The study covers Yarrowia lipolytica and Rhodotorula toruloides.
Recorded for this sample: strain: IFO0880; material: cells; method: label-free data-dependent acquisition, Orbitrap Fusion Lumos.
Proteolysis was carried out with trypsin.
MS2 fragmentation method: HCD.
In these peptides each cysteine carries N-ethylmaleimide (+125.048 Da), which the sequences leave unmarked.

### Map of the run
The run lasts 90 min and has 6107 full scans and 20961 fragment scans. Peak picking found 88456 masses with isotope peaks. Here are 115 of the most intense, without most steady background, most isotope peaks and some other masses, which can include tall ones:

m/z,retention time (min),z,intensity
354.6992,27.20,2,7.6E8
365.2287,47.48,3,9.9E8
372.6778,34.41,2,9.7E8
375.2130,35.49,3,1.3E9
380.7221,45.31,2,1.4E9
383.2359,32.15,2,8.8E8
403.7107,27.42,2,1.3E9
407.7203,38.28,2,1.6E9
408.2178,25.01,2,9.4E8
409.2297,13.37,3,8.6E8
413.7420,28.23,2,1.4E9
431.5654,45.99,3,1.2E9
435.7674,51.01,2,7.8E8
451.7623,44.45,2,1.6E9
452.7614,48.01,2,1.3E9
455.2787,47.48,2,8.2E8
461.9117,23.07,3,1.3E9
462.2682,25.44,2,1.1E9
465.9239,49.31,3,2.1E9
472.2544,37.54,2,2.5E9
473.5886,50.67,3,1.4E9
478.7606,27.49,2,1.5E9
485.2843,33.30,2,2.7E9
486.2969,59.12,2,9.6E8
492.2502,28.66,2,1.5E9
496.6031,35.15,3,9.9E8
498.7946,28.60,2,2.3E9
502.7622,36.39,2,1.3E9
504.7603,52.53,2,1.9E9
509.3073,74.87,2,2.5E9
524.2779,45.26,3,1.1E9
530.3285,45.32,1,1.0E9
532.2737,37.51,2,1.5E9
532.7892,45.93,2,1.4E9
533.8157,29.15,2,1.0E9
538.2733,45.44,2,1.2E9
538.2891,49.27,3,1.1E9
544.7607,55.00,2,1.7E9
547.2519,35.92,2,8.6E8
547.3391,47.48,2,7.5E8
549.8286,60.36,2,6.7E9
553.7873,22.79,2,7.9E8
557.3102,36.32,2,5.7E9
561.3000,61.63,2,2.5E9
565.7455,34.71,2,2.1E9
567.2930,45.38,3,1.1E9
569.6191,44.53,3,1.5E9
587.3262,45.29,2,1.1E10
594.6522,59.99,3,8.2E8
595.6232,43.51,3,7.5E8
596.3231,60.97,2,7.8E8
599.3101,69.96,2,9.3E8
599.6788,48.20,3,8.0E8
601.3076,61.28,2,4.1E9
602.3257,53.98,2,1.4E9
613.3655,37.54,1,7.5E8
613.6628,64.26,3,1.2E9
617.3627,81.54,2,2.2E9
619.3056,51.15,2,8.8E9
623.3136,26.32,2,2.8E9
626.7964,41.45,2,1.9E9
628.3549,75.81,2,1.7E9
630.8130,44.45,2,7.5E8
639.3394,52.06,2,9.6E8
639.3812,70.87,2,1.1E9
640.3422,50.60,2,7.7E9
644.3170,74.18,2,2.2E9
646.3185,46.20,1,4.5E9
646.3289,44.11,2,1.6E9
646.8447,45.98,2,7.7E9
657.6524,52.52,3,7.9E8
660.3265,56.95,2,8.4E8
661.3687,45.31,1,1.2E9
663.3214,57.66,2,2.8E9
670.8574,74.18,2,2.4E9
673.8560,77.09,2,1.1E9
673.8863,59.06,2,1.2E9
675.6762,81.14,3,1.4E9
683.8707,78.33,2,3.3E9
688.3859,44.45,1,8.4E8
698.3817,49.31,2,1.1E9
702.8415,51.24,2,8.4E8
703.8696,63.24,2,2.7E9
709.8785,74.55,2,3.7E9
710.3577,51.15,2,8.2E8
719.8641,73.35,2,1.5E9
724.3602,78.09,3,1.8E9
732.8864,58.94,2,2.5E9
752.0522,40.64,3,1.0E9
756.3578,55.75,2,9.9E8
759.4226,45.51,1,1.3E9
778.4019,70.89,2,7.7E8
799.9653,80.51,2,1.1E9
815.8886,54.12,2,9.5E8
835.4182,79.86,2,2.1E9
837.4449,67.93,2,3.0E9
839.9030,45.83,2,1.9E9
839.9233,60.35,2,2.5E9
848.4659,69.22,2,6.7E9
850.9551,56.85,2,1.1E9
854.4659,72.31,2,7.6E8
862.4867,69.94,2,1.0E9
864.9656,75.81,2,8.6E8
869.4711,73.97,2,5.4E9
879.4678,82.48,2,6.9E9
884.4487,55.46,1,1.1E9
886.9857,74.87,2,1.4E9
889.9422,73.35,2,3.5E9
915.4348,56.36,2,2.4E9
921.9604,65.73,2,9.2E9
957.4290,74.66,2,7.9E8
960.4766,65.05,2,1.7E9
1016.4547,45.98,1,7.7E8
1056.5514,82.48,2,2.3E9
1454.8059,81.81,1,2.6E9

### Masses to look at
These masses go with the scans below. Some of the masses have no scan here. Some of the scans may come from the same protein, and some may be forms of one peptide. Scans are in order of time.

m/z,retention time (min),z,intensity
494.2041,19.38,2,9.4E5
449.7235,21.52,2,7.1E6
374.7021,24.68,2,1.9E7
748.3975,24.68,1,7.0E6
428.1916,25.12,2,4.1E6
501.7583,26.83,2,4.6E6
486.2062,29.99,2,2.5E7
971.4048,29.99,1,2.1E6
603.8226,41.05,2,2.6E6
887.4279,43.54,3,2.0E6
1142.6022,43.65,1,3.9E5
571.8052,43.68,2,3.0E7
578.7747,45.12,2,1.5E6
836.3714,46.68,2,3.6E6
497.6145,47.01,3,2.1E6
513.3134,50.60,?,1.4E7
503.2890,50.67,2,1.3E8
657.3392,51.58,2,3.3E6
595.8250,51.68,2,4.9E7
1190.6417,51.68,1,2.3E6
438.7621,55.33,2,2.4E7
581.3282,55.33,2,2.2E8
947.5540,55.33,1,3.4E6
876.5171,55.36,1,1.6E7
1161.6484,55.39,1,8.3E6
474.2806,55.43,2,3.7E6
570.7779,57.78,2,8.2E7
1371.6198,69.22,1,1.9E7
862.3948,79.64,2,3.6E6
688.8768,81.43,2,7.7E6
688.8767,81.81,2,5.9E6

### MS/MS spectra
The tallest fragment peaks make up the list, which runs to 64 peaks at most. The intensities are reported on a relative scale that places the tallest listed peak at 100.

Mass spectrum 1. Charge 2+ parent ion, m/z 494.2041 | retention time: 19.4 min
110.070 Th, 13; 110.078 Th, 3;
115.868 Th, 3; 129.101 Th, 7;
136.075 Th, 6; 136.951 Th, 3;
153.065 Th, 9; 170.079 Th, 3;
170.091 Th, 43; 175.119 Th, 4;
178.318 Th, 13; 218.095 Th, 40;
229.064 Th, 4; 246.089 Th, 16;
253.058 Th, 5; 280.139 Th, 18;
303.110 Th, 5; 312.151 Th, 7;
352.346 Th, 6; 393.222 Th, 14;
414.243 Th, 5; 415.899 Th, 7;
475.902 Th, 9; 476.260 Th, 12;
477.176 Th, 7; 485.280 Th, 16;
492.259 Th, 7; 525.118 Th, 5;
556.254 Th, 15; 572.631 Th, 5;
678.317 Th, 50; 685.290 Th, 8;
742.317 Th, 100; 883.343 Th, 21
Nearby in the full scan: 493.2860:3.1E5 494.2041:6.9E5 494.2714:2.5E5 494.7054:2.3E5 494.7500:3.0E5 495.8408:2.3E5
Assignment: NMGEYM(+15.99)AR - very strong
Protein: DEAD/DEAH box helicase (AAT19DRAFT_8680, A0A2T0AHZ2)
Matched peaks: 742.32 (y6), 678.32 (y6-CH4SO), 218.10 (a2), 246.09 (b2), 556.25 (y4), 685.29 (y5), 136.08 (Y immonium), 303.11 (b3), 175.12 (y1), 229.06 (b2-NH3)

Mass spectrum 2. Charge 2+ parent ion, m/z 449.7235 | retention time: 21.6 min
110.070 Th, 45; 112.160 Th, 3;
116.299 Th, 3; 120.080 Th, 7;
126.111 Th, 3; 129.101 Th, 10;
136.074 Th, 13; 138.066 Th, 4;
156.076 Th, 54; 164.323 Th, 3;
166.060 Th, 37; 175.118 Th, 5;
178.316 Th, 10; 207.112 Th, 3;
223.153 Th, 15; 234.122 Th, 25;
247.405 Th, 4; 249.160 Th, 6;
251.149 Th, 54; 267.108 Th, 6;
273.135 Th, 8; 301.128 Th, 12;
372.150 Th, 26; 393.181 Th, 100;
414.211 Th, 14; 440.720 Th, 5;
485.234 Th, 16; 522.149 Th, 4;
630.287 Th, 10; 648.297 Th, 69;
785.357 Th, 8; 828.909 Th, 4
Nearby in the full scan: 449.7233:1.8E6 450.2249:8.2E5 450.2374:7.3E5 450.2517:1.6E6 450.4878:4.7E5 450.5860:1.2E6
Assignment: IHYISEH - very strong
Protein: proteasome endopeptidase complex (AAT19DRAFT_16728, A0A2T0A456)
Matched peaks: 393.18 (y6 2+), 648.30 (y5), 251.15 (b2), 156.08 (y1), 110.07 (H immonium), 372.15 (y3), 485.23 (y4), 223.15 (a2), 414.21 (b3), 136.07 (Y immonium), 301.13 (HY internal), 630.29 (y5-H2O), 785.36 (y6), 273.14 (HY-CO internal), 267.11 (y2-H2O), 440.72 (p-H2O 2+), 138.07 (y1-H2O)

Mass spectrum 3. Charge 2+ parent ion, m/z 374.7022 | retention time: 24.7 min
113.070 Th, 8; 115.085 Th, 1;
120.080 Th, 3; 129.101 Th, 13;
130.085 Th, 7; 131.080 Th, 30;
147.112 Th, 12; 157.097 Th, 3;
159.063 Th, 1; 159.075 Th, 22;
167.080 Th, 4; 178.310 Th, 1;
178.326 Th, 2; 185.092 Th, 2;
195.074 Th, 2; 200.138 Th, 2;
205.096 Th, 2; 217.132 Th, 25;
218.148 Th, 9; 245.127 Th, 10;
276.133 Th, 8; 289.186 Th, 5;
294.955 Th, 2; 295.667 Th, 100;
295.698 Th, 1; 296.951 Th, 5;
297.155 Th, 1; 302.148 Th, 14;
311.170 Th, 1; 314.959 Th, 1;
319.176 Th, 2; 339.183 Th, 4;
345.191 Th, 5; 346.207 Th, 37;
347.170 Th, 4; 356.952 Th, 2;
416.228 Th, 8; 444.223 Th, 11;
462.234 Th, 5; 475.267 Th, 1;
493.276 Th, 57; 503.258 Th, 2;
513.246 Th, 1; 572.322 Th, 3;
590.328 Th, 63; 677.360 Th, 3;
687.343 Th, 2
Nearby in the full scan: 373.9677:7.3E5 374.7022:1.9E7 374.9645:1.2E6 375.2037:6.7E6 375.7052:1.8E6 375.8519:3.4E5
Assignment: ASPFGAAK - very strong
Protein: BY PROTMAP: gi|472581792|gb|EMS19507.1| translation initiation factor eIF-4B [Rhodosporidium toruloides NP11] gi|647402528|emb|CDR48761.1| RHTO0S20e00826g1_1 [Rhodosporidium toruloides] (FGENESH: predicted gene_15.31, A0A0K3CMK3)
Matched peaks: 295.67 (y6 2+), 590.33 (y6), 493.28 (y5), 346.21 (y4), 131.08 (a2), 217.13 (PF-CO internal), 159.08 (b2), 302.15 (PFG internal), 129.10 (y1-H2O), 147.11 (y1), 444.22 (PFGAA internal), 245.13 (PF internal), 218.15 (y2), 276.13 (FGA internal), 130.09 (y1-NH3), 289.19 (y3), 167.08 (SP-H2O internal), 339.18 (y7 2+), 347.17 (FGAA internal), 157.10 (SP-CO internal), 677.36 (y7), 120.08 (F immonium), 205.10 (FG internal), 200.14 (y2-H2O), 185.09 (SP internal), 513.25 (b6-H2O)

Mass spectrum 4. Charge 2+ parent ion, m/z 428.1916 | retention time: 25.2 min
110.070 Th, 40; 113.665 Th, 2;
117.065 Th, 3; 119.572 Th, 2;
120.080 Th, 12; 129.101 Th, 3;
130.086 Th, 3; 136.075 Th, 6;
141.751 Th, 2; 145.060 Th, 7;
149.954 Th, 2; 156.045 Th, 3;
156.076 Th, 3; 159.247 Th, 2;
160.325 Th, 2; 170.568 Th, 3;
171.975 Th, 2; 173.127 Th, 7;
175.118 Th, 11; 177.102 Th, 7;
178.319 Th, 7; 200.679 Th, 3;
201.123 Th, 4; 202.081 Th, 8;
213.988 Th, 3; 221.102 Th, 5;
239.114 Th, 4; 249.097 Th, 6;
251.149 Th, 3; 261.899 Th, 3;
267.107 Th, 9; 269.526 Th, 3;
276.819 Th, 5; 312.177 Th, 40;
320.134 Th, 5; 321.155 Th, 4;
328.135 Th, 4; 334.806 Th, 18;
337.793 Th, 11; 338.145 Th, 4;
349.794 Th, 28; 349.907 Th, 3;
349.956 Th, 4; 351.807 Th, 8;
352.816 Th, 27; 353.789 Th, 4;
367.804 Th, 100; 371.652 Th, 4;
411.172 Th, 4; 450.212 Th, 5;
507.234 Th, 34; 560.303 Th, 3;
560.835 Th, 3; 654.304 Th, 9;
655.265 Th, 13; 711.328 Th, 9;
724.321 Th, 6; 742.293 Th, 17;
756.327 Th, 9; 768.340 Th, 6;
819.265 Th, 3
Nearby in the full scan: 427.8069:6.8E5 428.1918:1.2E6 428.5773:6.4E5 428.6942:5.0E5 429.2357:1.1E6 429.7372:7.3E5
Assignment: SGGFGGMSR - very strong
Protein: BY PROTMAP: gi|472581792|gb|EMS19507.1| translation initiation factor eIF-4B [Rhodosporidium toruloides NP11] gi|647402528|emb|CDR48761.1| RHTO0S20e00826g1_1 [Rhodosporidium toruloides] (FGENESH: predicted gene_15.31, A0A0K3CMK3)
Matched peaks: 507.23 (y5), 120.08 (F immonium), 175.12 (y1), 711.33 (y7), 654.30 (y6), 202.08 (b3), 145.06 (b2), 768.34 (y8), 450.21 (y4), 117.07 (a2)

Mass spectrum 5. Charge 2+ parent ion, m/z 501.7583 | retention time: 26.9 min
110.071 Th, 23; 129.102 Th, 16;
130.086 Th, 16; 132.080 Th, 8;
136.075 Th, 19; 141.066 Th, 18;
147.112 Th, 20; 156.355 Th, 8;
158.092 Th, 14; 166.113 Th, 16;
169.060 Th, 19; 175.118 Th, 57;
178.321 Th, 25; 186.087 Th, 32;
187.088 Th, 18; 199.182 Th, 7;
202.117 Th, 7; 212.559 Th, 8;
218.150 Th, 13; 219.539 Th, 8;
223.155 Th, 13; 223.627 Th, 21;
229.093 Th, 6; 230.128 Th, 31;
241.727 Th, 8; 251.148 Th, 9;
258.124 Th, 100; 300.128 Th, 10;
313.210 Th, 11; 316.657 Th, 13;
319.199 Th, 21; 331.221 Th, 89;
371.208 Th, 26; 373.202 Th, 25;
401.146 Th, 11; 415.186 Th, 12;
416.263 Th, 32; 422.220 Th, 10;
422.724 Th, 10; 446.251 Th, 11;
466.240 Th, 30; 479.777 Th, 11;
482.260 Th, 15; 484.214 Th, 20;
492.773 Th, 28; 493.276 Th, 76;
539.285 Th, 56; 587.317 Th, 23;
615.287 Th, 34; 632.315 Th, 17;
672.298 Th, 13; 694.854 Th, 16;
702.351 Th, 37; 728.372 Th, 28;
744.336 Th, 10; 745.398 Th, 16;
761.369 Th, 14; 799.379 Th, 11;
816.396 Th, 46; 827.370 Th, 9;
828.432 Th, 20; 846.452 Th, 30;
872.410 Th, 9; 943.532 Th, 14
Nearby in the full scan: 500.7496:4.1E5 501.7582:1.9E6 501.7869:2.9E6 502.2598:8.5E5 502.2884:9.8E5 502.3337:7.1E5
Assignment: AWIADDRR - very strong
Protein: DEAD/DEAH box helicase (AAT19DRAFT_8680, A0A2T0AHZ2)
Matched peaks: 258.12 (b2), 331.22 (y2), 175.12 (y1), 615.29 (y5-NH3), 230.13 (a2), 466.24 (y7 2+), 728.37 (y6-NH3), 371.21 (b3), 373.20 (y6 2+), 632.32 (y5), 745.40 (y6), 158.09 (y1-NH3), 672.30 (b6), 316.66 (y5 2+), 446.25 (y3), 313.21 (y2-H2O)

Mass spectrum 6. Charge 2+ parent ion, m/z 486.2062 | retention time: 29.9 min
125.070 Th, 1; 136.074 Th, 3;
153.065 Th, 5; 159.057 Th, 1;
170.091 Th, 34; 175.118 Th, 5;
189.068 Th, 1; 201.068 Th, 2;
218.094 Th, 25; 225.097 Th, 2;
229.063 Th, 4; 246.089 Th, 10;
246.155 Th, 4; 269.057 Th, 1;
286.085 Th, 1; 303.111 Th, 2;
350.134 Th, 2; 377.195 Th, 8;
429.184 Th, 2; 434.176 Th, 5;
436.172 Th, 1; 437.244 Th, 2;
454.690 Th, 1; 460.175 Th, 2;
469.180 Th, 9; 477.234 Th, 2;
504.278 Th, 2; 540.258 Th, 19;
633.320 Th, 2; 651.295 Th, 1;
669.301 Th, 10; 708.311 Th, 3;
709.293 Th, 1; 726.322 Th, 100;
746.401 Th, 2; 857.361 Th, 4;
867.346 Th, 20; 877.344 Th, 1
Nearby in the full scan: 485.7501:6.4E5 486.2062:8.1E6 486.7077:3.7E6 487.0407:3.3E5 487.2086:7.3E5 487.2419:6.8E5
Relative to scan 1, the neutral mass is about 16.00 Da lighter. Shared peaks include that scan's b2, b3 and y1. Shifted by that mass: scan 1's y4 to 540.26, y5 to 669.30, y6 to 726.32.
Assignment: NMGEYMAR - very strong
Protein: DEAD/DEAH box helicase (AAT19DRAFT_8680, A0A2T0AHZ2)
Matched peaks: 726.32 (y6), 218.09 (a2), 540.26 (y4), 669.30 (y5), 246.09 (b2), 377.20 (y3), 175.12 (y1), 246.16 (y2), 857.36 (y7), 229.06 (b2-NH3), 136.07 (Y immonium), 708.31 (y6-H2O), 350.13 (GEY internal), 303.11 (b3), 429.18 (y7 2+), 286.09 (b3-NH3), 709.29 (y6-NH3), 651.30 (y5-H2O), 189.07 (MG internal)

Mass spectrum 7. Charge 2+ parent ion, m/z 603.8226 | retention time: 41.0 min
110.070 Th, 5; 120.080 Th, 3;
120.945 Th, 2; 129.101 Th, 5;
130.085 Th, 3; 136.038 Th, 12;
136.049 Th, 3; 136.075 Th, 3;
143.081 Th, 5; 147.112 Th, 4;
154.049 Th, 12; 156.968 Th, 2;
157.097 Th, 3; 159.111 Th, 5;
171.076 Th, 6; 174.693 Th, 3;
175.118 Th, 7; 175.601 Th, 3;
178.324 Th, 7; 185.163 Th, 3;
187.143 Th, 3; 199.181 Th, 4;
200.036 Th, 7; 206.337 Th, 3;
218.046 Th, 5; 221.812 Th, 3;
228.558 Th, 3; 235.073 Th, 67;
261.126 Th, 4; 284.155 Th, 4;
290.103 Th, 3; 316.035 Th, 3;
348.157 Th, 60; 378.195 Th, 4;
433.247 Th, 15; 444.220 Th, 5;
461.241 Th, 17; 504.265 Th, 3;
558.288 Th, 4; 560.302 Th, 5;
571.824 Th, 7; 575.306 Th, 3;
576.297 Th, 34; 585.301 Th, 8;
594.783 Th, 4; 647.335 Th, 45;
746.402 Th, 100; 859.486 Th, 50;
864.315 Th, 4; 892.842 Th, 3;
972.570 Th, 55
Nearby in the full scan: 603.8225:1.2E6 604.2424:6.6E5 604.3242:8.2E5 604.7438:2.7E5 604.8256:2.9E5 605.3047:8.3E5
Assignment: SM(+15.99)LIVAPTSSGK - very strong
Protein: DEAD/DEAH box helicase (AAT19DRAFT_8680, A0A2T0AHZ2)
Matched peaks: 746.40 (y8), 235.07 (b2), 348.16 (b3), 972.57 (y10), 859.49 (y9), 647.34 (y7), 576.30 (y6), 461.24 (b4), 433.25 (a4), 571.82 (p-CH4SO 2+), 171.08 (b2-CH4SO), 129.10 (y1-H2O), 558.29 (y6-H2O), 378.20 (y4), 147.11 (y1), 261.13 (M(+15.99)L internal), 130.09 (y1-NH3)

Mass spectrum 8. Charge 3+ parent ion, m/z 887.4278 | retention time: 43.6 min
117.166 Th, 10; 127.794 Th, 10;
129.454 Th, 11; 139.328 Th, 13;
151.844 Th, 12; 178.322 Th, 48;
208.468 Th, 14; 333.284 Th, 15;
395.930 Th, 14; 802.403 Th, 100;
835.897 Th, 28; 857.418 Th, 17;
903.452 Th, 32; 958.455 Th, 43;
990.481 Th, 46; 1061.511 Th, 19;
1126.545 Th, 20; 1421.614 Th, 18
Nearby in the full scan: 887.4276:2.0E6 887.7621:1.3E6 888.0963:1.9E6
Assignment: SSRPGSGIN(+0.98)TPALSESGASTPTGSEVGR - moderate
Protein: DEAD/DEAH box helicase (AAT19DRAFT_8680, A0A2T0AHZ2), if the peptide is right
Matched peaks: 802.40 (y8), 990.48 (y10), 958.46 (b10), 903.45 (y9), 835.90 (b18 2+), 1126.55 (b12), 1061.51 (y11)

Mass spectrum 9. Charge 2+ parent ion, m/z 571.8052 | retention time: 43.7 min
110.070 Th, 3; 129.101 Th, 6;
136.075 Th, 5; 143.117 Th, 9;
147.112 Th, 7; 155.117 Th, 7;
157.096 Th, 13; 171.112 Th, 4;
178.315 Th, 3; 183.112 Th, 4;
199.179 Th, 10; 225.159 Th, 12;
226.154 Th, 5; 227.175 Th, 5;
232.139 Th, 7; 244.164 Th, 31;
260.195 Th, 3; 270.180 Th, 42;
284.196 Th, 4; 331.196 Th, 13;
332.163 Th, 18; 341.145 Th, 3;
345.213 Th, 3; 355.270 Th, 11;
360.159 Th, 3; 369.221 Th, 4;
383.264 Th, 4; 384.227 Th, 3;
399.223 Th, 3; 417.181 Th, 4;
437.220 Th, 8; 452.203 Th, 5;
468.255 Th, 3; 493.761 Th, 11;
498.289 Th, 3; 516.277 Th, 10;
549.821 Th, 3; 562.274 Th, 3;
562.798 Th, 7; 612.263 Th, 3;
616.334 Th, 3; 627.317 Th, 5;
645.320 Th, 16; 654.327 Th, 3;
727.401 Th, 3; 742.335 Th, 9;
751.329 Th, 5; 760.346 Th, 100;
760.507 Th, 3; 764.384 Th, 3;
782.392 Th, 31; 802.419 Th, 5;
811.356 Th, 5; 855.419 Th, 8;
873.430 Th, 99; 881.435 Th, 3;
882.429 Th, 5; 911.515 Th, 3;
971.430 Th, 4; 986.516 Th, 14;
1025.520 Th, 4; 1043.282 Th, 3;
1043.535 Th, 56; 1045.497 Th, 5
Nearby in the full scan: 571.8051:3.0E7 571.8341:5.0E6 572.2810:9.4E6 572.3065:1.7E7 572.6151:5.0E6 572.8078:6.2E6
Assignment: VGLLDENGTPK - very strong
Protein: DEAD/DEAH box helicase (AAT19DRAFT_8680, A0A2T0AHZ2)
Matched peaks: 760.35 (y7), 873.43 (y8), 1043.54 (y10), 270.18 (b3), 244.16 (y2), 645.32 (y6), 986.52 (y9), 157.10 (b2), 355.27 (a4), 493.76 (y9 2+), 199.18 (LL-CO internal), 516.28 (y5), 143.12 (GL-CO internal), 742.34 (y7-H2O), 855.42 (y8-H2O), 437.22 (y8 2+), 562.80 (p-H2O 2+), 147.11 (y1), 129.10 (a2), 226.15 (y2-H2O), 227.18 (LL internal), 383.26 (b4), 171.11 (GL internal), 284.20 (GLL internal), 1025.52 (y10-H2O), 384.23 (y4-H2O), 345.21 (y3), 498.29 (b5), 881.44 (b9-H2O), 399.22 (GLLD internal)

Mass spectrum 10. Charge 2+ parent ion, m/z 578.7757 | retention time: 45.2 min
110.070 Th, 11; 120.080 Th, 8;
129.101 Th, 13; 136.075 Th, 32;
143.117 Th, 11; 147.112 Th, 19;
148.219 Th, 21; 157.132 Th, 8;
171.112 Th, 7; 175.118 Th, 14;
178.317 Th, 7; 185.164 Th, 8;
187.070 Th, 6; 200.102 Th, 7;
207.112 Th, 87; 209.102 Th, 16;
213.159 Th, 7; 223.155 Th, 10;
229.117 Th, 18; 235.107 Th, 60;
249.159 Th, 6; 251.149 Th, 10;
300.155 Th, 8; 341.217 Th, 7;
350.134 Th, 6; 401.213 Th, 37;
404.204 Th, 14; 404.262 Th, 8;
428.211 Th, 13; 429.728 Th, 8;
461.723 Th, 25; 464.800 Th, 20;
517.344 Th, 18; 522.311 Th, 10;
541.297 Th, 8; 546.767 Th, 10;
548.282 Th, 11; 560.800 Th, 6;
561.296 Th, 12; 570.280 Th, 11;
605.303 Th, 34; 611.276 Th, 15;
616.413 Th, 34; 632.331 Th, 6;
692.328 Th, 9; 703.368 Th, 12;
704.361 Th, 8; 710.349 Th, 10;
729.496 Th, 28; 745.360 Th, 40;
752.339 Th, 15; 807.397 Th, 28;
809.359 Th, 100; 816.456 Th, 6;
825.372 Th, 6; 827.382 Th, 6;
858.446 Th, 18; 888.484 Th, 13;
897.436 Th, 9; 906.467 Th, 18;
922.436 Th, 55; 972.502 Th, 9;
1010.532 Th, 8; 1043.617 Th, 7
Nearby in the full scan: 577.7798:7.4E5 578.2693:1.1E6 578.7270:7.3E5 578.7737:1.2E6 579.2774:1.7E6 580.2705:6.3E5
Assignment: AYIGM(+15.99)GFPER - very strong
Protein: NECAP PHear domain-containing protein (FGENESH: predicted gene_1.136, A0A0K3C762)
Matched peaks: 809.36 (y7), 207.11 (a2), 235.11 (b2), 922.44 (y8), 745.36 (y7-CH4SO), 401.21 (y3), 605.30 (y5), 136.08 (Y immonium), 461.72 (y8 2+), 858.45 (y8-CH4SO), 752.34 (y6), 175.12 (y1), 548.28 (y4), 143.12 (IG-CO internal), 429.73 (y8-CH4SO 2+), 120.08 (F immonium), 171.11 (IG internal)

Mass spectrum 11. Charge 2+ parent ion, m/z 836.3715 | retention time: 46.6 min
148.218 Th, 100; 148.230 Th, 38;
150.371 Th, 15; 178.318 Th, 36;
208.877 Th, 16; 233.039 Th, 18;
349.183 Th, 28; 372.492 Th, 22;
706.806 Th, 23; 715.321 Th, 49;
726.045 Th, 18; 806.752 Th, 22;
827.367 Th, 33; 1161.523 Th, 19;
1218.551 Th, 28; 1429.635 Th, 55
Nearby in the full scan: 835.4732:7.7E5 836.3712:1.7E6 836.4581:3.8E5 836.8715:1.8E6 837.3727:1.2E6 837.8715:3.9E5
Assignment: QNPNGGCEAVLDSSR - strong
Protein: NECAP PHear domain-containing protein (FGENESH: predicted gene_1.136, A0A0K3C762)
Matched peaks: 1429.64 (y13), 715.32 (y13 2+), 827.37 (p-H2O 2+), 1218.55 (y11), 349.18 (y3), 706.81 (y13-NH3 2+), 1161.52 (y10)

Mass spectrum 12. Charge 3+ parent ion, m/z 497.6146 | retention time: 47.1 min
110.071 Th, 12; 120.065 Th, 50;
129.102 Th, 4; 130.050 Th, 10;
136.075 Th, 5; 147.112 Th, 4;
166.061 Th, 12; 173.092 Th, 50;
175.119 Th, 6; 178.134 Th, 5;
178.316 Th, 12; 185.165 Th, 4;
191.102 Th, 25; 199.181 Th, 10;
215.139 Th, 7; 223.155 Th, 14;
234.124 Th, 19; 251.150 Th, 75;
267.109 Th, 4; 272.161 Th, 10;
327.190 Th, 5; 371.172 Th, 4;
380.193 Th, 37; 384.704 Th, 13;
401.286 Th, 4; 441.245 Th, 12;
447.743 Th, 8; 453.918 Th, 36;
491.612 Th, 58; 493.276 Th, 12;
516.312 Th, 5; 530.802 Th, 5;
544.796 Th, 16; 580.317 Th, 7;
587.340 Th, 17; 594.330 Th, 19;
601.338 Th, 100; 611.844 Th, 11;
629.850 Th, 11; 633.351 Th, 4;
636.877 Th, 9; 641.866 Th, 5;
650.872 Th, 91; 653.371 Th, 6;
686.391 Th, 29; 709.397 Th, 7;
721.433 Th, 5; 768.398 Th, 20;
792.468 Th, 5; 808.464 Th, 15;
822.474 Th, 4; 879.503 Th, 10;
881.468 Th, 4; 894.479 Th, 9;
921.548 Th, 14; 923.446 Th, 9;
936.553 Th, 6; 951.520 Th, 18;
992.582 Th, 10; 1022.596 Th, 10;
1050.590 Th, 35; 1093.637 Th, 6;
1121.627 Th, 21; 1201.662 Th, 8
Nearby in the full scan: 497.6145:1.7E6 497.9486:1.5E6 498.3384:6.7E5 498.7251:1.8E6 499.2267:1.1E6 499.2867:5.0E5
Assignment: LHELSTGRPPLVAT - very strong
Protein: proteasome endopeptidase complex (AAT19DRAFT_16728, A0A2T0A456)
Matched peaks: 601.34 (b11 2+), 650.87 (b12 2+), 251.15 (b2), 491.61 (p-H2O 3+), 120.07 (y1), 173.09 (y2-H2O), 380.19 (b3), 686.39 (b13 2+), 191.10 (y2), 544.80 (b10 2+), 223.16 (a2), 110.07 (H immonium), 493.28 (b4), 611.84 (y12-H2O 2+), 272.16 (y3-H2O), 894.48 (b8), 1201.66 (b11), 447.74 (b8 2+), 1093.64 (y11-H2O), 792.47 (y8-H2O), 641.87 (b12-H2O 2+), 267.11 (HE internal)

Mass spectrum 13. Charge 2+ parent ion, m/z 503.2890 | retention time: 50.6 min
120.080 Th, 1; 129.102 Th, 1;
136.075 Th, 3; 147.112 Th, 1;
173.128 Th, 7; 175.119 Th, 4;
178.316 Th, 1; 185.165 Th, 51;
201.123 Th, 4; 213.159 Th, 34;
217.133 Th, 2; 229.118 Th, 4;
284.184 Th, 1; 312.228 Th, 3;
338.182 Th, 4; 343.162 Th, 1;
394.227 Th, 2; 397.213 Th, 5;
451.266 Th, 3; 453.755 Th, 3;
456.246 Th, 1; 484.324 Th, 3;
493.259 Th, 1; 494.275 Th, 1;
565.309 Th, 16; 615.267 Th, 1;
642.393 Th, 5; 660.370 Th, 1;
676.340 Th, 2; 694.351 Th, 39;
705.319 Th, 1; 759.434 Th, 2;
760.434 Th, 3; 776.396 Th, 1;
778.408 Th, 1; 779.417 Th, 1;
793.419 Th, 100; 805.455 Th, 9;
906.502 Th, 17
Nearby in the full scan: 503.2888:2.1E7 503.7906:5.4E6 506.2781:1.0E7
Assignment: VLVENLYR - very strong
Protein: DEAD/DEAH box helicase (AAT19DRAFT_8680, A0A2T0AHZ2)
Matched peaks: 793.42 (y6), 185.17 (a2), 694.35 (y5), 213.16 (b2), 906.50 (y7), 565.31 (y4), 397.21 (y6 2+), 175.12 (y1), 201.12 (VE-CO internal), 338.18 (y2), 229.12 (VE internal), 136.08 (Y immonium), 312.23 (b3), 453.76 (y7 2+), 451.27 (y3), 676.34 (y5-H2O), 343.16 (VEN internal), 776.40 (y6-NH3), 456.25 (LVEN internal)

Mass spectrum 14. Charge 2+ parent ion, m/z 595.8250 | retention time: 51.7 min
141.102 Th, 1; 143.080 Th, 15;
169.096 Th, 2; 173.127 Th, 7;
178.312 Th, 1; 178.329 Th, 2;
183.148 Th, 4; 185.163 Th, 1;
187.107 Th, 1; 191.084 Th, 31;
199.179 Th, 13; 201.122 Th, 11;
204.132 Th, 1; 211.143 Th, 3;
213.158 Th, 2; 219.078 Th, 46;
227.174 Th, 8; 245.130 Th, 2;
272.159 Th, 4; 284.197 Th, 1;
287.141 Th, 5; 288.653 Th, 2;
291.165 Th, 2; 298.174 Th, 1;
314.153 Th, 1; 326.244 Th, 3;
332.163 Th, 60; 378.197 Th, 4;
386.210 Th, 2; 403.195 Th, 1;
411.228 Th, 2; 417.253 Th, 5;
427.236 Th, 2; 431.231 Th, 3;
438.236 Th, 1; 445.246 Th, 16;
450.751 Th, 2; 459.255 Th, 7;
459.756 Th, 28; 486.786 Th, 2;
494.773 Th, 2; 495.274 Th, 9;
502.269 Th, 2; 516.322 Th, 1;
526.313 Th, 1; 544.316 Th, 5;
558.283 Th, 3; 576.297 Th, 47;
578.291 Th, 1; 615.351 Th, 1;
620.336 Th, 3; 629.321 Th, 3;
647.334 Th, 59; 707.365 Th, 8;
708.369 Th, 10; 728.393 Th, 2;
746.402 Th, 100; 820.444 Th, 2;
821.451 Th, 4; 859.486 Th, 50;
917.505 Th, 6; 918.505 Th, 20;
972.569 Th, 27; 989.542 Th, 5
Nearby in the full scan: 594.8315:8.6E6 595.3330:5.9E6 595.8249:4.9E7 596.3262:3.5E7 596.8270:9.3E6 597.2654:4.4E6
Against scan 7, the neutral mass is about 16.00 Da lighter. Shared peaks include that scan's y4, y6, y7, y8, y9 and y10. Shifted by that mass: that scan's b2 to 219.08, b3 to 332.16, b4 to 445.25.
Assignment: SMLIVAPTSSGK - very strong
Protein: DEAD/DEAH box helicase (AAT19DRAFT_8680, A0A2T0AHZ2)
Matched peaks: 746.40 (y8), 332.16 (b3), 647.33 (y7), 859.49 (y9), 576.30 (y6), 219.08 (b2), 191.08 (a2), 972.57 (y10), 445.25 (b4), 199.18 (LI-CO internal), 227.17 (LI internal), 417.25 (a4), 544.32 (b5), 378.20 (y4), 629.32 (y7-H2O), 558.28 (y6-H2O), 326.24 (LIV internal), 291.17 (y3), 288.65 (y6 2+), 427.24 (b4-H2O), 245.13 (ML internal), 213.16 (IV internal), 728.39 (y8-H2O), 486.79 (y10 2+), 169.10 (AP internal), 185.16 (IV-CO internal), 615.35 (b6), 314.15 (b3-H2O), 141.10 (AP-CO internal), 187.11 (y2-NH3), 204.13 (y2), 284.20 (IVA internal), 516.32 (a5)
Likely interfering peptide: SLAPLSSSLASR [z=2] - 201.12 (b2), 272.16 (b3), 620.34 (y6), 707.37 (y7), 820.44 (y8), 917.51 (y9)

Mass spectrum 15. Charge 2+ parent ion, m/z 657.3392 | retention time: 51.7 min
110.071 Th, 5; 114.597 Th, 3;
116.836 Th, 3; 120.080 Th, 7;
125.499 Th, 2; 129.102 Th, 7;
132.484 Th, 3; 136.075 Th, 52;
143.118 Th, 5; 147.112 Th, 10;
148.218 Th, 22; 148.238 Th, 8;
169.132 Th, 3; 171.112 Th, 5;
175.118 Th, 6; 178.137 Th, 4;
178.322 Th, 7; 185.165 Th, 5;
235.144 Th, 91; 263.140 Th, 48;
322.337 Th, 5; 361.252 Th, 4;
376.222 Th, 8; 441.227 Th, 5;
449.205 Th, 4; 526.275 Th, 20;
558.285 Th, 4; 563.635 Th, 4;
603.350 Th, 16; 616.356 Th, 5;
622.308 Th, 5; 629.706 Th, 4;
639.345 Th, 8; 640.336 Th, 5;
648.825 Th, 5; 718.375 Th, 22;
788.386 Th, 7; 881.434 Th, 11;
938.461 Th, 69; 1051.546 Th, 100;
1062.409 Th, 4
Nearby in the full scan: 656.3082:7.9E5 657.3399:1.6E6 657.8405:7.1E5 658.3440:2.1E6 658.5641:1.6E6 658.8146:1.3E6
Assignment: YVLGYDGGLQTK - very strong
Protein: DEAD/DEAH box helicase (AAT19DRAFT_8680, A0A2T0AHZ2)
Matched peaks: 1051.55 (y10), 235.14 (a2), 938.46 (b9), 136.08 (Y immonium), 263.14 (b2), 718.38 (y7), 526.28 (y10 2+), 603.35 (y6), 881.43 (y8), 147.11 (y1), 376.22 (b3), 129.10 (y1-H2O), 171.11 (LG internal), 143.12 (LG-CO internal), 441.23 (y8 2+), 648.83 (p-NH3 2+), 449.21 (LGYD internal)

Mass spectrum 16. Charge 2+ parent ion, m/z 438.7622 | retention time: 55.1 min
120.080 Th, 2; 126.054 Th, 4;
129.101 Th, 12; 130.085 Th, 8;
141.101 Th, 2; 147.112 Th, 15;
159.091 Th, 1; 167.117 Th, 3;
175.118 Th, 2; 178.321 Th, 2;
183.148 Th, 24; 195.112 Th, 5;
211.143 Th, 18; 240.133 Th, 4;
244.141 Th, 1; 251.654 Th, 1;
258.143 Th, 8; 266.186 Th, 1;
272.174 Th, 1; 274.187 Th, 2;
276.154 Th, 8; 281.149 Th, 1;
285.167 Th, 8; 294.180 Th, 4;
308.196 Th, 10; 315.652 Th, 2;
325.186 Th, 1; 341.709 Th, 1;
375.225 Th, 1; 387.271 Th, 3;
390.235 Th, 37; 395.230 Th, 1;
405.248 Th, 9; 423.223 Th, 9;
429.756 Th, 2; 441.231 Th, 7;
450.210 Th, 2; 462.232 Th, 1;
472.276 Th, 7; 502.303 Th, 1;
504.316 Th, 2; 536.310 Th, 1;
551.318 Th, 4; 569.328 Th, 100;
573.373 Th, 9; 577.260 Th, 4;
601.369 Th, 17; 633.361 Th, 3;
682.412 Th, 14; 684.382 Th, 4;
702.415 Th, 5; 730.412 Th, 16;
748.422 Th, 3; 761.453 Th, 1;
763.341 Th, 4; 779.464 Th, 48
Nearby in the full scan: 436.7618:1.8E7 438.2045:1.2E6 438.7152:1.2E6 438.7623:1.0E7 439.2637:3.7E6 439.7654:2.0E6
Assignment: PPLPPVEK - very strong
Protein: BY PROTMAP: gi|472581792|gb|EMS19507.1| translation initiation factor eIF-4B [Rhodosporidium toruloides NP11] gi|647402528|emb|CDR48761.1| RHTO0S20e00826g1_1 [Rhodosporidium toruloides] (FGENESH: predicted gene_15.31, A0A0K3CMK3)
Matched peaks: 569.33 (y5), 779.46 (y7), 390.24 (y7 2+), 183.15 (PL-CO internal), 211.14 (PL internal), 601.37 (b6), 730.41 (b7), 147.11 (y1), 682.41 (y6), 129.10 (y1-H2O), 308.20 (b3), 405.25 (b4), 423.22 (PPVE internal), 573.37 (a6), 285.17 (y5 2+), 258.14 (y2-H2O), 130.09 (y1-NH3), 276.15 (y2), 472.28 (y4), 702.42 (a7), 195.11 (b2), 551.32 (y5-H2O), 294.18 (PPV internal), 633.36 (PLPPVE internal), 167.12 (a2), 429.76 (p-H2O 2+), 504.32 (PLPPV internal), 502.30 (b5), 341.71 (y6 2+), 375.23 (y3), 761.45 (y7-H2O)

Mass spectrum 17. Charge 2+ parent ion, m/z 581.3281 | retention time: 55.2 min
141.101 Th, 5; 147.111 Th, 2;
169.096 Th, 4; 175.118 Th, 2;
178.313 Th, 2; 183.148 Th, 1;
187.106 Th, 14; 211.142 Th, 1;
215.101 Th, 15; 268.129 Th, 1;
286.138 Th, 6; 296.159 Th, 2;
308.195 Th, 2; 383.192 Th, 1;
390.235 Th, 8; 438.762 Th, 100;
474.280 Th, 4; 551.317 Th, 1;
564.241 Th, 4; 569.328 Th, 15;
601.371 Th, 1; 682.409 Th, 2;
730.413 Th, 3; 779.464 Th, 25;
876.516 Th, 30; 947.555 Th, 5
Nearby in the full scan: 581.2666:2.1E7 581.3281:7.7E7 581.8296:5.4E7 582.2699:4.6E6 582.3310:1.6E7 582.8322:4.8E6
Compared with scan 16, the neutral mass is about 285.13 Da heavier. The two peak together, so the shorter may have broken off the longer in the ion source. The peaks in common include scan 16's y1, y5, y6, y7 and y7 2+.
Assignment: DVAPPLPPVEK - very strong
Protein: BY PROTMAP: gi|472581792|gb|EMS19507.1| translation initiation factor eIF-4B [Rhodosporidium toruloides NP11] gi|647402528|emb|CDR48761.1| RHTO0S20e00826g1_1 [Rhodosporidium toruloides] (FGENESH: predicted gene_15.31, A0A0K3CMK3)
Matched peaks: 438.76 (y8 2+), 876.52 (y8), 779.46 (y7), 215.10 (b2), 569.33 (y5), 187.11 (a2), 390.24 (y7 2+), 286.14 (b3), 947.56 (y9), 141.10 (AP-CO internal), 474.28 (y9 2+), 169.10 (AP internal), 308.20 (PPL internal), 682.41 (y6), 147.11 (y1), 601.37 (PPLPPV internal), 383.19 (b4), 183.15 (PL-CO internal), 551.32 (y5-H2O), 268.13 (b3-H2O), 211.14 (PL internal)

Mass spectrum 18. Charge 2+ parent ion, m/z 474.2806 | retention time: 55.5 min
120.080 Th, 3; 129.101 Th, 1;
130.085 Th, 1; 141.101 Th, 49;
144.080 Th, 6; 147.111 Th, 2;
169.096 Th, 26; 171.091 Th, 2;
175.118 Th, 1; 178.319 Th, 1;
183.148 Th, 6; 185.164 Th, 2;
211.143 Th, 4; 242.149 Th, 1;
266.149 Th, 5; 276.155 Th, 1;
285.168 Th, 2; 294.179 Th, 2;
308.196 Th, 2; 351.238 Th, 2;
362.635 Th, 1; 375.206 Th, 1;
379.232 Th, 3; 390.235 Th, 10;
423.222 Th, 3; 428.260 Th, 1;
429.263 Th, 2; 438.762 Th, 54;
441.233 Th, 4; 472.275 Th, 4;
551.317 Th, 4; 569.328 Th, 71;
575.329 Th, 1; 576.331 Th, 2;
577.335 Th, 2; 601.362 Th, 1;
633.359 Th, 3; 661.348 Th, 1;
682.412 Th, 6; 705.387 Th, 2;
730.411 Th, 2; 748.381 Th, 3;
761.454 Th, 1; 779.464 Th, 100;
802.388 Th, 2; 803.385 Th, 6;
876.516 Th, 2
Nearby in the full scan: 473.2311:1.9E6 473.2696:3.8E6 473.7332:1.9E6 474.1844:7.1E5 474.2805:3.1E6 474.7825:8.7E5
Compared with scan 16, this peptide measures about 71.04 Da heavier. Recurring here: scan 16's y1, y2, y4, y5, y5 2+, y6, y7 and y7 2+. Moved by the same mass: scan 16's b2 to 266.15 (b3 here), b3 to 379.23 (b4 here).
Assignment: APPLPPVEK - very strong
Protein: BY PROTMAP: gi|472581792|gb|EMS19507.1| translation initiation factor eIF-4B [Rhodosporidium toruloides NP11] gi|647402528|emb|CDR48761.1| RHTO0S20e00826g1_1 [Rhodosporidium toruloides] (FGENESH: predicted gene_15.31, A0A0K3CMK3)
Matched peaks: 779.46 (y7), 569.33 (y5), 438.76 (y8 2+), 141.10 (a2), 169.10 (b2), 390.24 (y7 2+), 183.15 (PL-CO internal), 682.41 (y6), 266.15 (b3), 211.14 (PL internal), 551.32 (y5-H2O), 472.28 (y4), 379.23 (b4), 423.22 (PPVE internal), 633.36 (PLPPVE internal), 351.24 (a4), 294.18 (PPV internal), 147.11 (y1), 308.20 (PPL internal), 876.52 (y8), 285.17 (y5 2+), 130.09 (y1-NH3), 129.10 (y1-H2O), 761.45 (y7-H2O), 276.16 (y2)

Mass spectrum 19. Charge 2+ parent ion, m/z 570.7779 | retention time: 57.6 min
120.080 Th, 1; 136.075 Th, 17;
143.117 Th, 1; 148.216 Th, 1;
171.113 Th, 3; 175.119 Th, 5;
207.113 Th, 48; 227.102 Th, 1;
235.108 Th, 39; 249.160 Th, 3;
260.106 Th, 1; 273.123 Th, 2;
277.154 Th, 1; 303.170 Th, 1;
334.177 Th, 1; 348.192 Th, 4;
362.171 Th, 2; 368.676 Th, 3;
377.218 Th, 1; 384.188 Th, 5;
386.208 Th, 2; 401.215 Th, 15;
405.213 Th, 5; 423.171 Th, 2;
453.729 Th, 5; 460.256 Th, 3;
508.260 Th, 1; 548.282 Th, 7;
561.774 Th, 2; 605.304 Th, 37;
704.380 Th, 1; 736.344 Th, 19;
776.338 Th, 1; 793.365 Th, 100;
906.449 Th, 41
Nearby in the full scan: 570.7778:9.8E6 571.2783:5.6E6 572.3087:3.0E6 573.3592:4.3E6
Compared with scan 10, this peptide measures about 16.00 Da lighter. Recurring here: scan 10's b2, y1, y3, y4 and y5. Moved by the same mass, divided by the ion's charge: scan 10's y6 to 736.34, y7 to 793.37, y8 to 906.45, y8 2+ to 453.73.
Assignment: AYIGMGFPER - very strong
Protein: NECAP PHear domain-containing protein (FGENESH: predicted gene_1.136, A0A0K3C762)
Matched peaks: 793.37 (y7), 207.11 (a2), 906.45 (y8), 235.11 (b2), 605.30 (y5), 736.34 (y6), 136.08 (Y immonium), 401.22 (y3), 548.28 (y4), 453.73 (y8 2+), 175.12 (y1), 384.19 (y3-NH3), 405.21 (b4), 348.19 (b3), 249.16 (YI-CO internal), 171.11 (IG internal), 368.68 (y6 2+), 561.77 (p-H2O 2+), 334.18 (YIG internal), 143.12 (IG-CO internal), 377.22 (a4), 120.08 (F immonium), 277.15 (YI internal), 227.10 (PE internal), 776.34 (y7-NH3)

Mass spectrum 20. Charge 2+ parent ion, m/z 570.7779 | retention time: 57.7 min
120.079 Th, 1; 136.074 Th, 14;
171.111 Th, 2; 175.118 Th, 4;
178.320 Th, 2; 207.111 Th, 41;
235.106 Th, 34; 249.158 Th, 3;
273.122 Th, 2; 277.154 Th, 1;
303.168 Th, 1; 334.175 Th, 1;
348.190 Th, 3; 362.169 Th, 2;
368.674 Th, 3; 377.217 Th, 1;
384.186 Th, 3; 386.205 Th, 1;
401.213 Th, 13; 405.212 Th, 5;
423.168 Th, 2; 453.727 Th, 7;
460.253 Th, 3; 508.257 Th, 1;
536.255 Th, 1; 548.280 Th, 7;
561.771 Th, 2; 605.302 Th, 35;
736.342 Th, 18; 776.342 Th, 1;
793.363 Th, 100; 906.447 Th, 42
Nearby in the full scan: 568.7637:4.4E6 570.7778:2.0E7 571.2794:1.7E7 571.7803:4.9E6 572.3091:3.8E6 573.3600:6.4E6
Same precursor as scan 19 and at about the same time. Shared peaks include scan 19's y3, y4, y5, y6, y6 2+, y7, y8 and y8 2+.
Assignment: AYIGMGFPER - very strong
Protein: NECAP PHear domain-containing protein (FGENESH: predicted gene_1.136, A0A0K3C762)
Matched peaks: 793.36 (y7), 906.45 (y8), 207.11 (a2), 605.30 (y5), 235.11 (b2), 736.34 (y6), 136.07 (Y immonium), 401.21 (y3), 548.28 (y4), 453.73 (y8 2+), 405.21 (b4), 175.12 (y1), 384.19 (y3-NH3), 249.16 (YI-CO internal), 368.67 (y6 2+), 348.19 (b3), 171.11 (IG internal), 561.77 (p-H2O 2+), 334.18 (YIG internal), 120.08 (F immonium), 508.26 (a5), 277.15 (YI internal), 377.22 (a4), 776.34 (y7-NH3), 536.26 (b5)

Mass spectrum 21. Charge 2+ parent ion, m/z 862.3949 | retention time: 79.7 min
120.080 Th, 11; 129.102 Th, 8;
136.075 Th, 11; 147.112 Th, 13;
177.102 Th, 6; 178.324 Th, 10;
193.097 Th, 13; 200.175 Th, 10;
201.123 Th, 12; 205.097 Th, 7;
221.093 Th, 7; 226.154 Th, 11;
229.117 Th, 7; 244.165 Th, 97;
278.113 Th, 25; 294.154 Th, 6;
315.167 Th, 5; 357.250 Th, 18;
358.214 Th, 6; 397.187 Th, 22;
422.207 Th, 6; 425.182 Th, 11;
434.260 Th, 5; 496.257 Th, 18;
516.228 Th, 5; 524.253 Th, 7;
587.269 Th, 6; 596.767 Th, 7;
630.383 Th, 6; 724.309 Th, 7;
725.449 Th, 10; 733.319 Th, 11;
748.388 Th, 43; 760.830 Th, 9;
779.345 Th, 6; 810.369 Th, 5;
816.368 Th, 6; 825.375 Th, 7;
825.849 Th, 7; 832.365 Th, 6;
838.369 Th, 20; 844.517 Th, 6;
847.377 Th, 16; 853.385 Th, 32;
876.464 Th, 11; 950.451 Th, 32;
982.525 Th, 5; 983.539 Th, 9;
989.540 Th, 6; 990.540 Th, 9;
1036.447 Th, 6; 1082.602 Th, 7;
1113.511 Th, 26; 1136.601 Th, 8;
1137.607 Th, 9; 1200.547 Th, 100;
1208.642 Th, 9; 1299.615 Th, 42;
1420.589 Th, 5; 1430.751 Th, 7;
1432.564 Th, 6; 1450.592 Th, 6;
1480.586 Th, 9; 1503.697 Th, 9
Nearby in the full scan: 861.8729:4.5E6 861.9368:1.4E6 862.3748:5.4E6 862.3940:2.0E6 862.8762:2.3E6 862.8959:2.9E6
Assignment: GYGFVSYSDPEDFLK - very strong
Protein: RNA-binding protein (Rt10032_c07g3239, A0A511KFT4)
Matched peaks: 1200.55 (y10), 748.39 (y6), 1299.62 (y11), 853.39 (p-H2O 2+), 950.45 (y8), 1113.51 (y9), 278.11 (b3), 397.19 (a4), 496.26 (a5), 147.11 (y1), 193.10 (a2), 120.08 (F immonium), 136.08 (Y immonium), 425.18 (b4), 1503.70 (y13), 129.10 (y1-H2O), 221.09 (b2), 825.38 (y14-NH3 2+), 524.25 (b5), 205.10 (GF internal), 177.10 (GF-CO internal)

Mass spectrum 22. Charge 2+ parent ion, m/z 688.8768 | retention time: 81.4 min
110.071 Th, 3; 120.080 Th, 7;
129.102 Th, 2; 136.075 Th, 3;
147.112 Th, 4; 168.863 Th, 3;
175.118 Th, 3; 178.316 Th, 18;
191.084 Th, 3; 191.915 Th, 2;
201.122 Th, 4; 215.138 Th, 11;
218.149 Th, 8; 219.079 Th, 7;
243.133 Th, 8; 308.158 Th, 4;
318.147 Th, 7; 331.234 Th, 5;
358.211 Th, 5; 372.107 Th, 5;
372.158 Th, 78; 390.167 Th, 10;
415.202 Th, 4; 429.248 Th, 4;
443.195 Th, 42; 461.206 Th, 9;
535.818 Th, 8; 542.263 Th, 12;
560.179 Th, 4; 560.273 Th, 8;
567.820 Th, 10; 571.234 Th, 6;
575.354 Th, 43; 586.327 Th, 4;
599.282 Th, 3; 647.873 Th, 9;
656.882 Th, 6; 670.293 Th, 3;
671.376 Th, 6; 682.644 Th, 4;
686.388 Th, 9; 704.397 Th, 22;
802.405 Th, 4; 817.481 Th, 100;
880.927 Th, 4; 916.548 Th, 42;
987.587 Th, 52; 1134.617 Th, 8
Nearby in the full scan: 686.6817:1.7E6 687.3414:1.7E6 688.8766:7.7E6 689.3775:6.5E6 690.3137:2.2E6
Assignment: ELM(+15.99)AVLEPFLAK - very strong
Protein: DEAD/DEAH box helicase (AAT19DRAFT_8680, A0A2T0AHZ2)
Matched peaks: 817.48 (y7), 372.16 (b3-H2O), 987.59 (y9), 575.35 (y5), 443.20 (b4-H2O), 916.55 (y8), 704.40 (y6), 542.26 (b5-H2O), 215.14 (a2), 567.82 (y10 2+), 390.17 (b3), 461.21 (b4), 686.39 (y6-H2O), 1134.62 (y10), 560.27 (b5), 218.15 (y2), 535.82 (y10-CH4SO 2+), 243.13 (b2), 318.15 (M(+15.99)AV internal), 120.08 (F immonium), 219.08 (M(+15.99)A internal), 656.88 (p-CH4SO 2+), 358.21 (PFL internal), 331.23 (y3), 201.12 (y2-NH3), 147.11 (y1), 802.41 (b7), 429.25 (PFLA internal), 191.08 (M(+15.99)A-CO internal), 129.10 (y1-H2O)

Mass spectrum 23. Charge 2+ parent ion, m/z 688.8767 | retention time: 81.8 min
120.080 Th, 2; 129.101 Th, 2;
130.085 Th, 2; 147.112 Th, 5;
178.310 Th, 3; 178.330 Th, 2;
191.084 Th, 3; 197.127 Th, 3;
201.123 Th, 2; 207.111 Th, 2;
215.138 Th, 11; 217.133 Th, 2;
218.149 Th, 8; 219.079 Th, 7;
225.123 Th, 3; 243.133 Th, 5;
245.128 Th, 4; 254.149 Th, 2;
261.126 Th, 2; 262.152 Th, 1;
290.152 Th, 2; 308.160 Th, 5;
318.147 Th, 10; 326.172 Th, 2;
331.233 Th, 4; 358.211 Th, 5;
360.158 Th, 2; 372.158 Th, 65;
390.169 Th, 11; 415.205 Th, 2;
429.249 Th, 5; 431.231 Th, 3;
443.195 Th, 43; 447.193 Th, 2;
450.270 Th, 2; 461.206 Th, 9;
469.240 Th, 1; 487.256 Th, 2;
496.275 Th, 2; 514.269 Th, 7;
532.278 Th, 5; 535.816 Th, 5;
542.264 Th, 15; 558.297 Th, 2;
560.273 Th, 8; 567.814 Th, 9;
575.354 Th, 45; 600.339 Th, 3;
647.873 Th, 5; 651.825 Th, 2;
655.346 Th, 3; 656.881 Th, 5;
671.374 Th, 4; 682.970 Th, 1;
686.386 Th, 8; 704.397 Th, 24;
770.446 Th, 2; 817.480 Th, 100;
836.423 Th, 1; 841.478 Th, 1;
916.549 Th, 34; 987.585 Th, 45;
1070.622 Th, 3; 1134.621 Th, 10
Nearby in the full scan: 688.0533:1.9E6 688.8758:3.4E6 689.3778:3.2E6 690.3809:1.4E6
Same precursor as scan 22 and at about the same time. Shared peaks include scan 22's y3, y5, y6, y7, y8, y9, y10 and y10 2+.
Assignment: ELM(+15.99)AVLEPFLAK - very strong
Protein: DEAD/DEAH box helicase (AAT19DRAFT_8680, A0A2T0AHZ2)
Matched peaks: 817.48 (y7), 372.16 (b3-H2O), 987.59 (y9), 575.35 (y5), 443.20 (b4-H2O), 916.55 (y8), 704.40 (y6), 542.26 (b5-H2O), 390.17 (b3), 215.14 (a2), 318.15 (M(+15.99)AV internal), 1134.62 (y10), 461.21 (b4), 567.81 (y10 2+), 218.15 (y2), 686.39 (y6-H2O), 560.27 (b5), 219.08 (M(+15.99)A internal), 358.21 (PFL internal), 243.13 (b2), 656.88 (p-CH4SO 2+), 535.82 (y10-CH4SO 2+), 532.28 (a5), 147.11 (y1), 429.25 (PFLA internal), 331.23 (y3), 245.13 (PF internal), 191.08 (M(+15.99)A-CO internal), 1070.62 (y10-CH4SO), 431.23 (LM(+15.99)AV internal), 225.12 (b2-H2O), 655.35 (b6-H2O), 496.28 (b5-CH4SO), 217.13 (PF-CO internal), 120.08 (F immonium), 129.10 (y1-H2O), 130.09 (y1-NH3), 261.13 (LM(+15.99) internal), 201.12 (y2-NH3), 487.26 (LEPF internal), 326.17 (b3-CH4SO)

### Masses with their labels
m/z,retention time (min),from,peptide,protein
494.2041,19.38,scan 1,NMGEYM(+15.99)AR,DEAD/DEAH box helicase (A0A2T0AHZ2)
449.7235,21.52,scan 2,IHYISEH,proteasome endopeptidase complex (A0A2T0A456)
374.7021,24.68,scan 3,ASPFGAAK,BY PROTMAP: gi|472581792|gb|EMS19507.1| translation initiation factor eIF-4B [Rhodosporidium toruloides NP11] gi|647402528|emb|CDR48761.1| RHTO0S20e00826g1_1 [Rhodosporidium toruloides] (A0A0K3CMK3)
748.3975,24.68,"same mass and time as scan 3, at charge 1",ASPFGAAK,BY PROTMAP: gi|472581792|gb|EMS19507.1| translation initiation factor eIF-4B [Rhodosporidium toruloides NP11] gi|647402528|emb|CDR48761.1| RHTO0S20e00826g1_1 [Rhodosporidium toruloides] (A0A0K3CMK3)
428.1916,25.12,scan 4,SGGFGGMSR,BY PROTMAP: gi|472581792|gb|EMS19507.1| translation initiation factor eIF-4B [Rhodosporidium toruloides NP11] gi|647402528|emb|CDR48761.1| RHTO0S20e00826g1_1 [Rhodosporidium toruloides] (A0A0K3CMK3)
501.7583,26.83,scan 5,AWIADDRR,DEAD/DEAH box helicase (A0A2T0AHZ2)
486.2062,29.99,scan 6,NMGEYMAR,DEAD/DEAH box helicase (A0A2T0AHZ2)
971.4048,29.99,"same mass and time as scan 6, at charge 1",NMGEYMAR,DEAD/DEAH box helicase (A0A2T0AHZ2)
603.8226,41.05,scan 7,SM(+15.99)LIVAPTSSGK,DEAD/DEAH box helicase (A0A2T0AHZ2)
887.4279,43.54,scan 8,SSRPGSGIN(+0.98)TPALSESGASTPTGSEVGR (uncertain),"DEAD/DEAH box helicase (A0A2T0AHZ2), if the peptide is right"
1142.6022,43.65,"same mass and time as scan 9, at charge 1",VGLLDENGTPK,DEAD/DEAH box helicase (A0A2T0AHZ2)
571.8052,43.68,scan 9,VGLLDENGTPK,DEAD/DEAH box helicase (A0A2T0AHZ2)
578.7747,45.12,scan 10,AYIGM(+15.99)GFPER,NECAP PHear domain-containing protein (A0A0K3C762)
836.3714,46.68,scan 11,QNPNGGCEAVLDSSR,NECAP PHear domain-containing protein (A0A0K3C762)
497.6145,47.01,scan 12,LHELSTGRPPLVAT,proteasome endopeptidase complex (A0A2T0A456)
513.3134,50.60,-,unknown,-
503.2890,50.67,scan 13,VLVENLYR,DEAD/DEAH box helicase (A0A2T0AHZ2)
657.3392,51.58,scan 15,YVLGYDGGLQTK,DEAD/DEAH box helicase (A0A2T0AHZ2)
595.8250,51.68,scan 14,SMLIVAPTSSGK,DEAD/DEAH box helicase (A0A2T0AHZ2)
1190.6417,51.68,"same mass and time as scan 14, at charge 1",SMLIVAPTSSGK,DEAD/DEAH box helicase (A0A2T0AHZ2)
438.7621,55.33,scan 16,PPLPPVEK,BY PROTMAP: gi|472581792|gb|EMS19507.1| translation initiation factor eIF-4B [Rhodosporidium toruloides NP11] gi|647402528|emb|CDR48761.1| RHTO0S20e00826g1_1 [Rhodosporidium toruloides] (A0A0K3CMK3)
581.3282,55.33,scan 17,DVAPPLPPVEK,BY PROTMAP: gi|472581792|gb|EMS19507.1| translation initiation factor eIF-4B [Rhodosporidium toruloides NP11] gi|647402528|emb|CDR48761.1| RHTO0S20e00826g1_1 [Rhodosporidium toruloides] (A0A0K3CMK3)
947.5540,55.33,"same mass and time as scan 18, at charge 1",APPLPPVEK,BY PROTMAP: gi|472581792|gb|EMS19507.1| translation initiation factor eIF-4B [Rhodosporidium toruloides NP11] gi|647402528|emb|CDR48761.1| RHTO0S20e00826g1_1 [Rhodosporidium toruloides] (A0A0K3CMK3)
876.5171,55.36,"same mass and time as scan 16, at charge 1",PPLPPVEK,BY PROTMAP: gi|472581792|gb|EMS19507.1| translation initiation factor eIF-4B [Rhodosporidium toruloides NP11] gi|647402528|emb|CDR48761.1| RHTO0S20e00826g1_1 [Rhodosporidium toruloides] (A0A0K3CMK3)
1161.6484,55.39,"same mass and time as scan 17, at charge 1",DVAPPLPPVEK,BY PROTMAP: gi|472581792|gb|EMS19507.1| translation initiation factor eIF-4B [Rhodosporidium toruloides NP11] gi|647402528|emb|CDR48761.1| RHTO0S20e00826g1_1 [Rhodosporidium toruloides] (A0A0K3CMK3)
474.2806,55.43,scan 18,APPLPPVEK,BY PROTMAP: gi|472581792|gb|EMS19507.1| translation initiation factor eIF-4B [Rhodosporidium toruloides NP11] gi|647402528|emb|CDR48761.1| RHTO0S20e00826g1_1 [Rhodosporidium toruloides] (A0A0K3CMK3)
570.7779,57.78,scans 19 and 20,AYIGMGFPER,NECAP PHear domain-containing protein (A0A0K3C762)
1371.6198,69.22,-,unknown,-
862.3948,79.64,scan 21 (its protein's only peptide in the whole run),GYGFVSYSDPEDFLK,RNA-binding protein (A0A511KFT4) (rests on one peptide)
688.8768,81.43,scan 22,ELM(+15.99)AVLEPFLAK,DEAD/DEAH box helicase (A0A2T0AHZ2)
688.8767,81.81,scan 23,ELM(+15.99)AVLEPFLAK,DEAD/DEAH box helicase (A0A2T0AHZ2)

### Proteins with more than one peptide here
- Scans 1, 5, 6, 7, 9, 13, 14, 15, 22 and 23: 7 peptides of DEAD/DEAH box helicase (AAT19DRAFT_8680, A0A2T0AHZ2). These scans cover residues 302-313, 453-464, 807-814, 970-977, 1007-1018, 1488-1495 and 1640-1650 of its 1970 residues. Scan 8 may belong here too.
- Scans 2 and 12: 2 peptides of proteasome endopeptidase complex (AAT19DRAFT_16728, A0A2T0A456). These scans cover residues 120-126 and 151-164 of its 368 residues.
- Scans 3, 4, 16, 17 and 18: 5 peptides of BY PROTMAP: gi|472581792|gb|EMS19507.1| translation initiation factor eIF-4B [Rhodosporidium toruloides NP11] gi|647402528|emb|CDR48761.1| RHTO0S20e00826g1_1 [Rhodosporidium toruloides] (FGENESH: predicted gene_15.31, A0A0K3CMK3). These scans cover residues 196-204, 375-382 and 441-451 of its 501 residues.
- Scans 10, 11, 19 and 20: 2 peptides of NECAP PHear domain-containing protein (FGENESH: predicted gene_1.136, A0A0K3C762). These scans cover residues 142-156 and 171-180 of its 455 residues.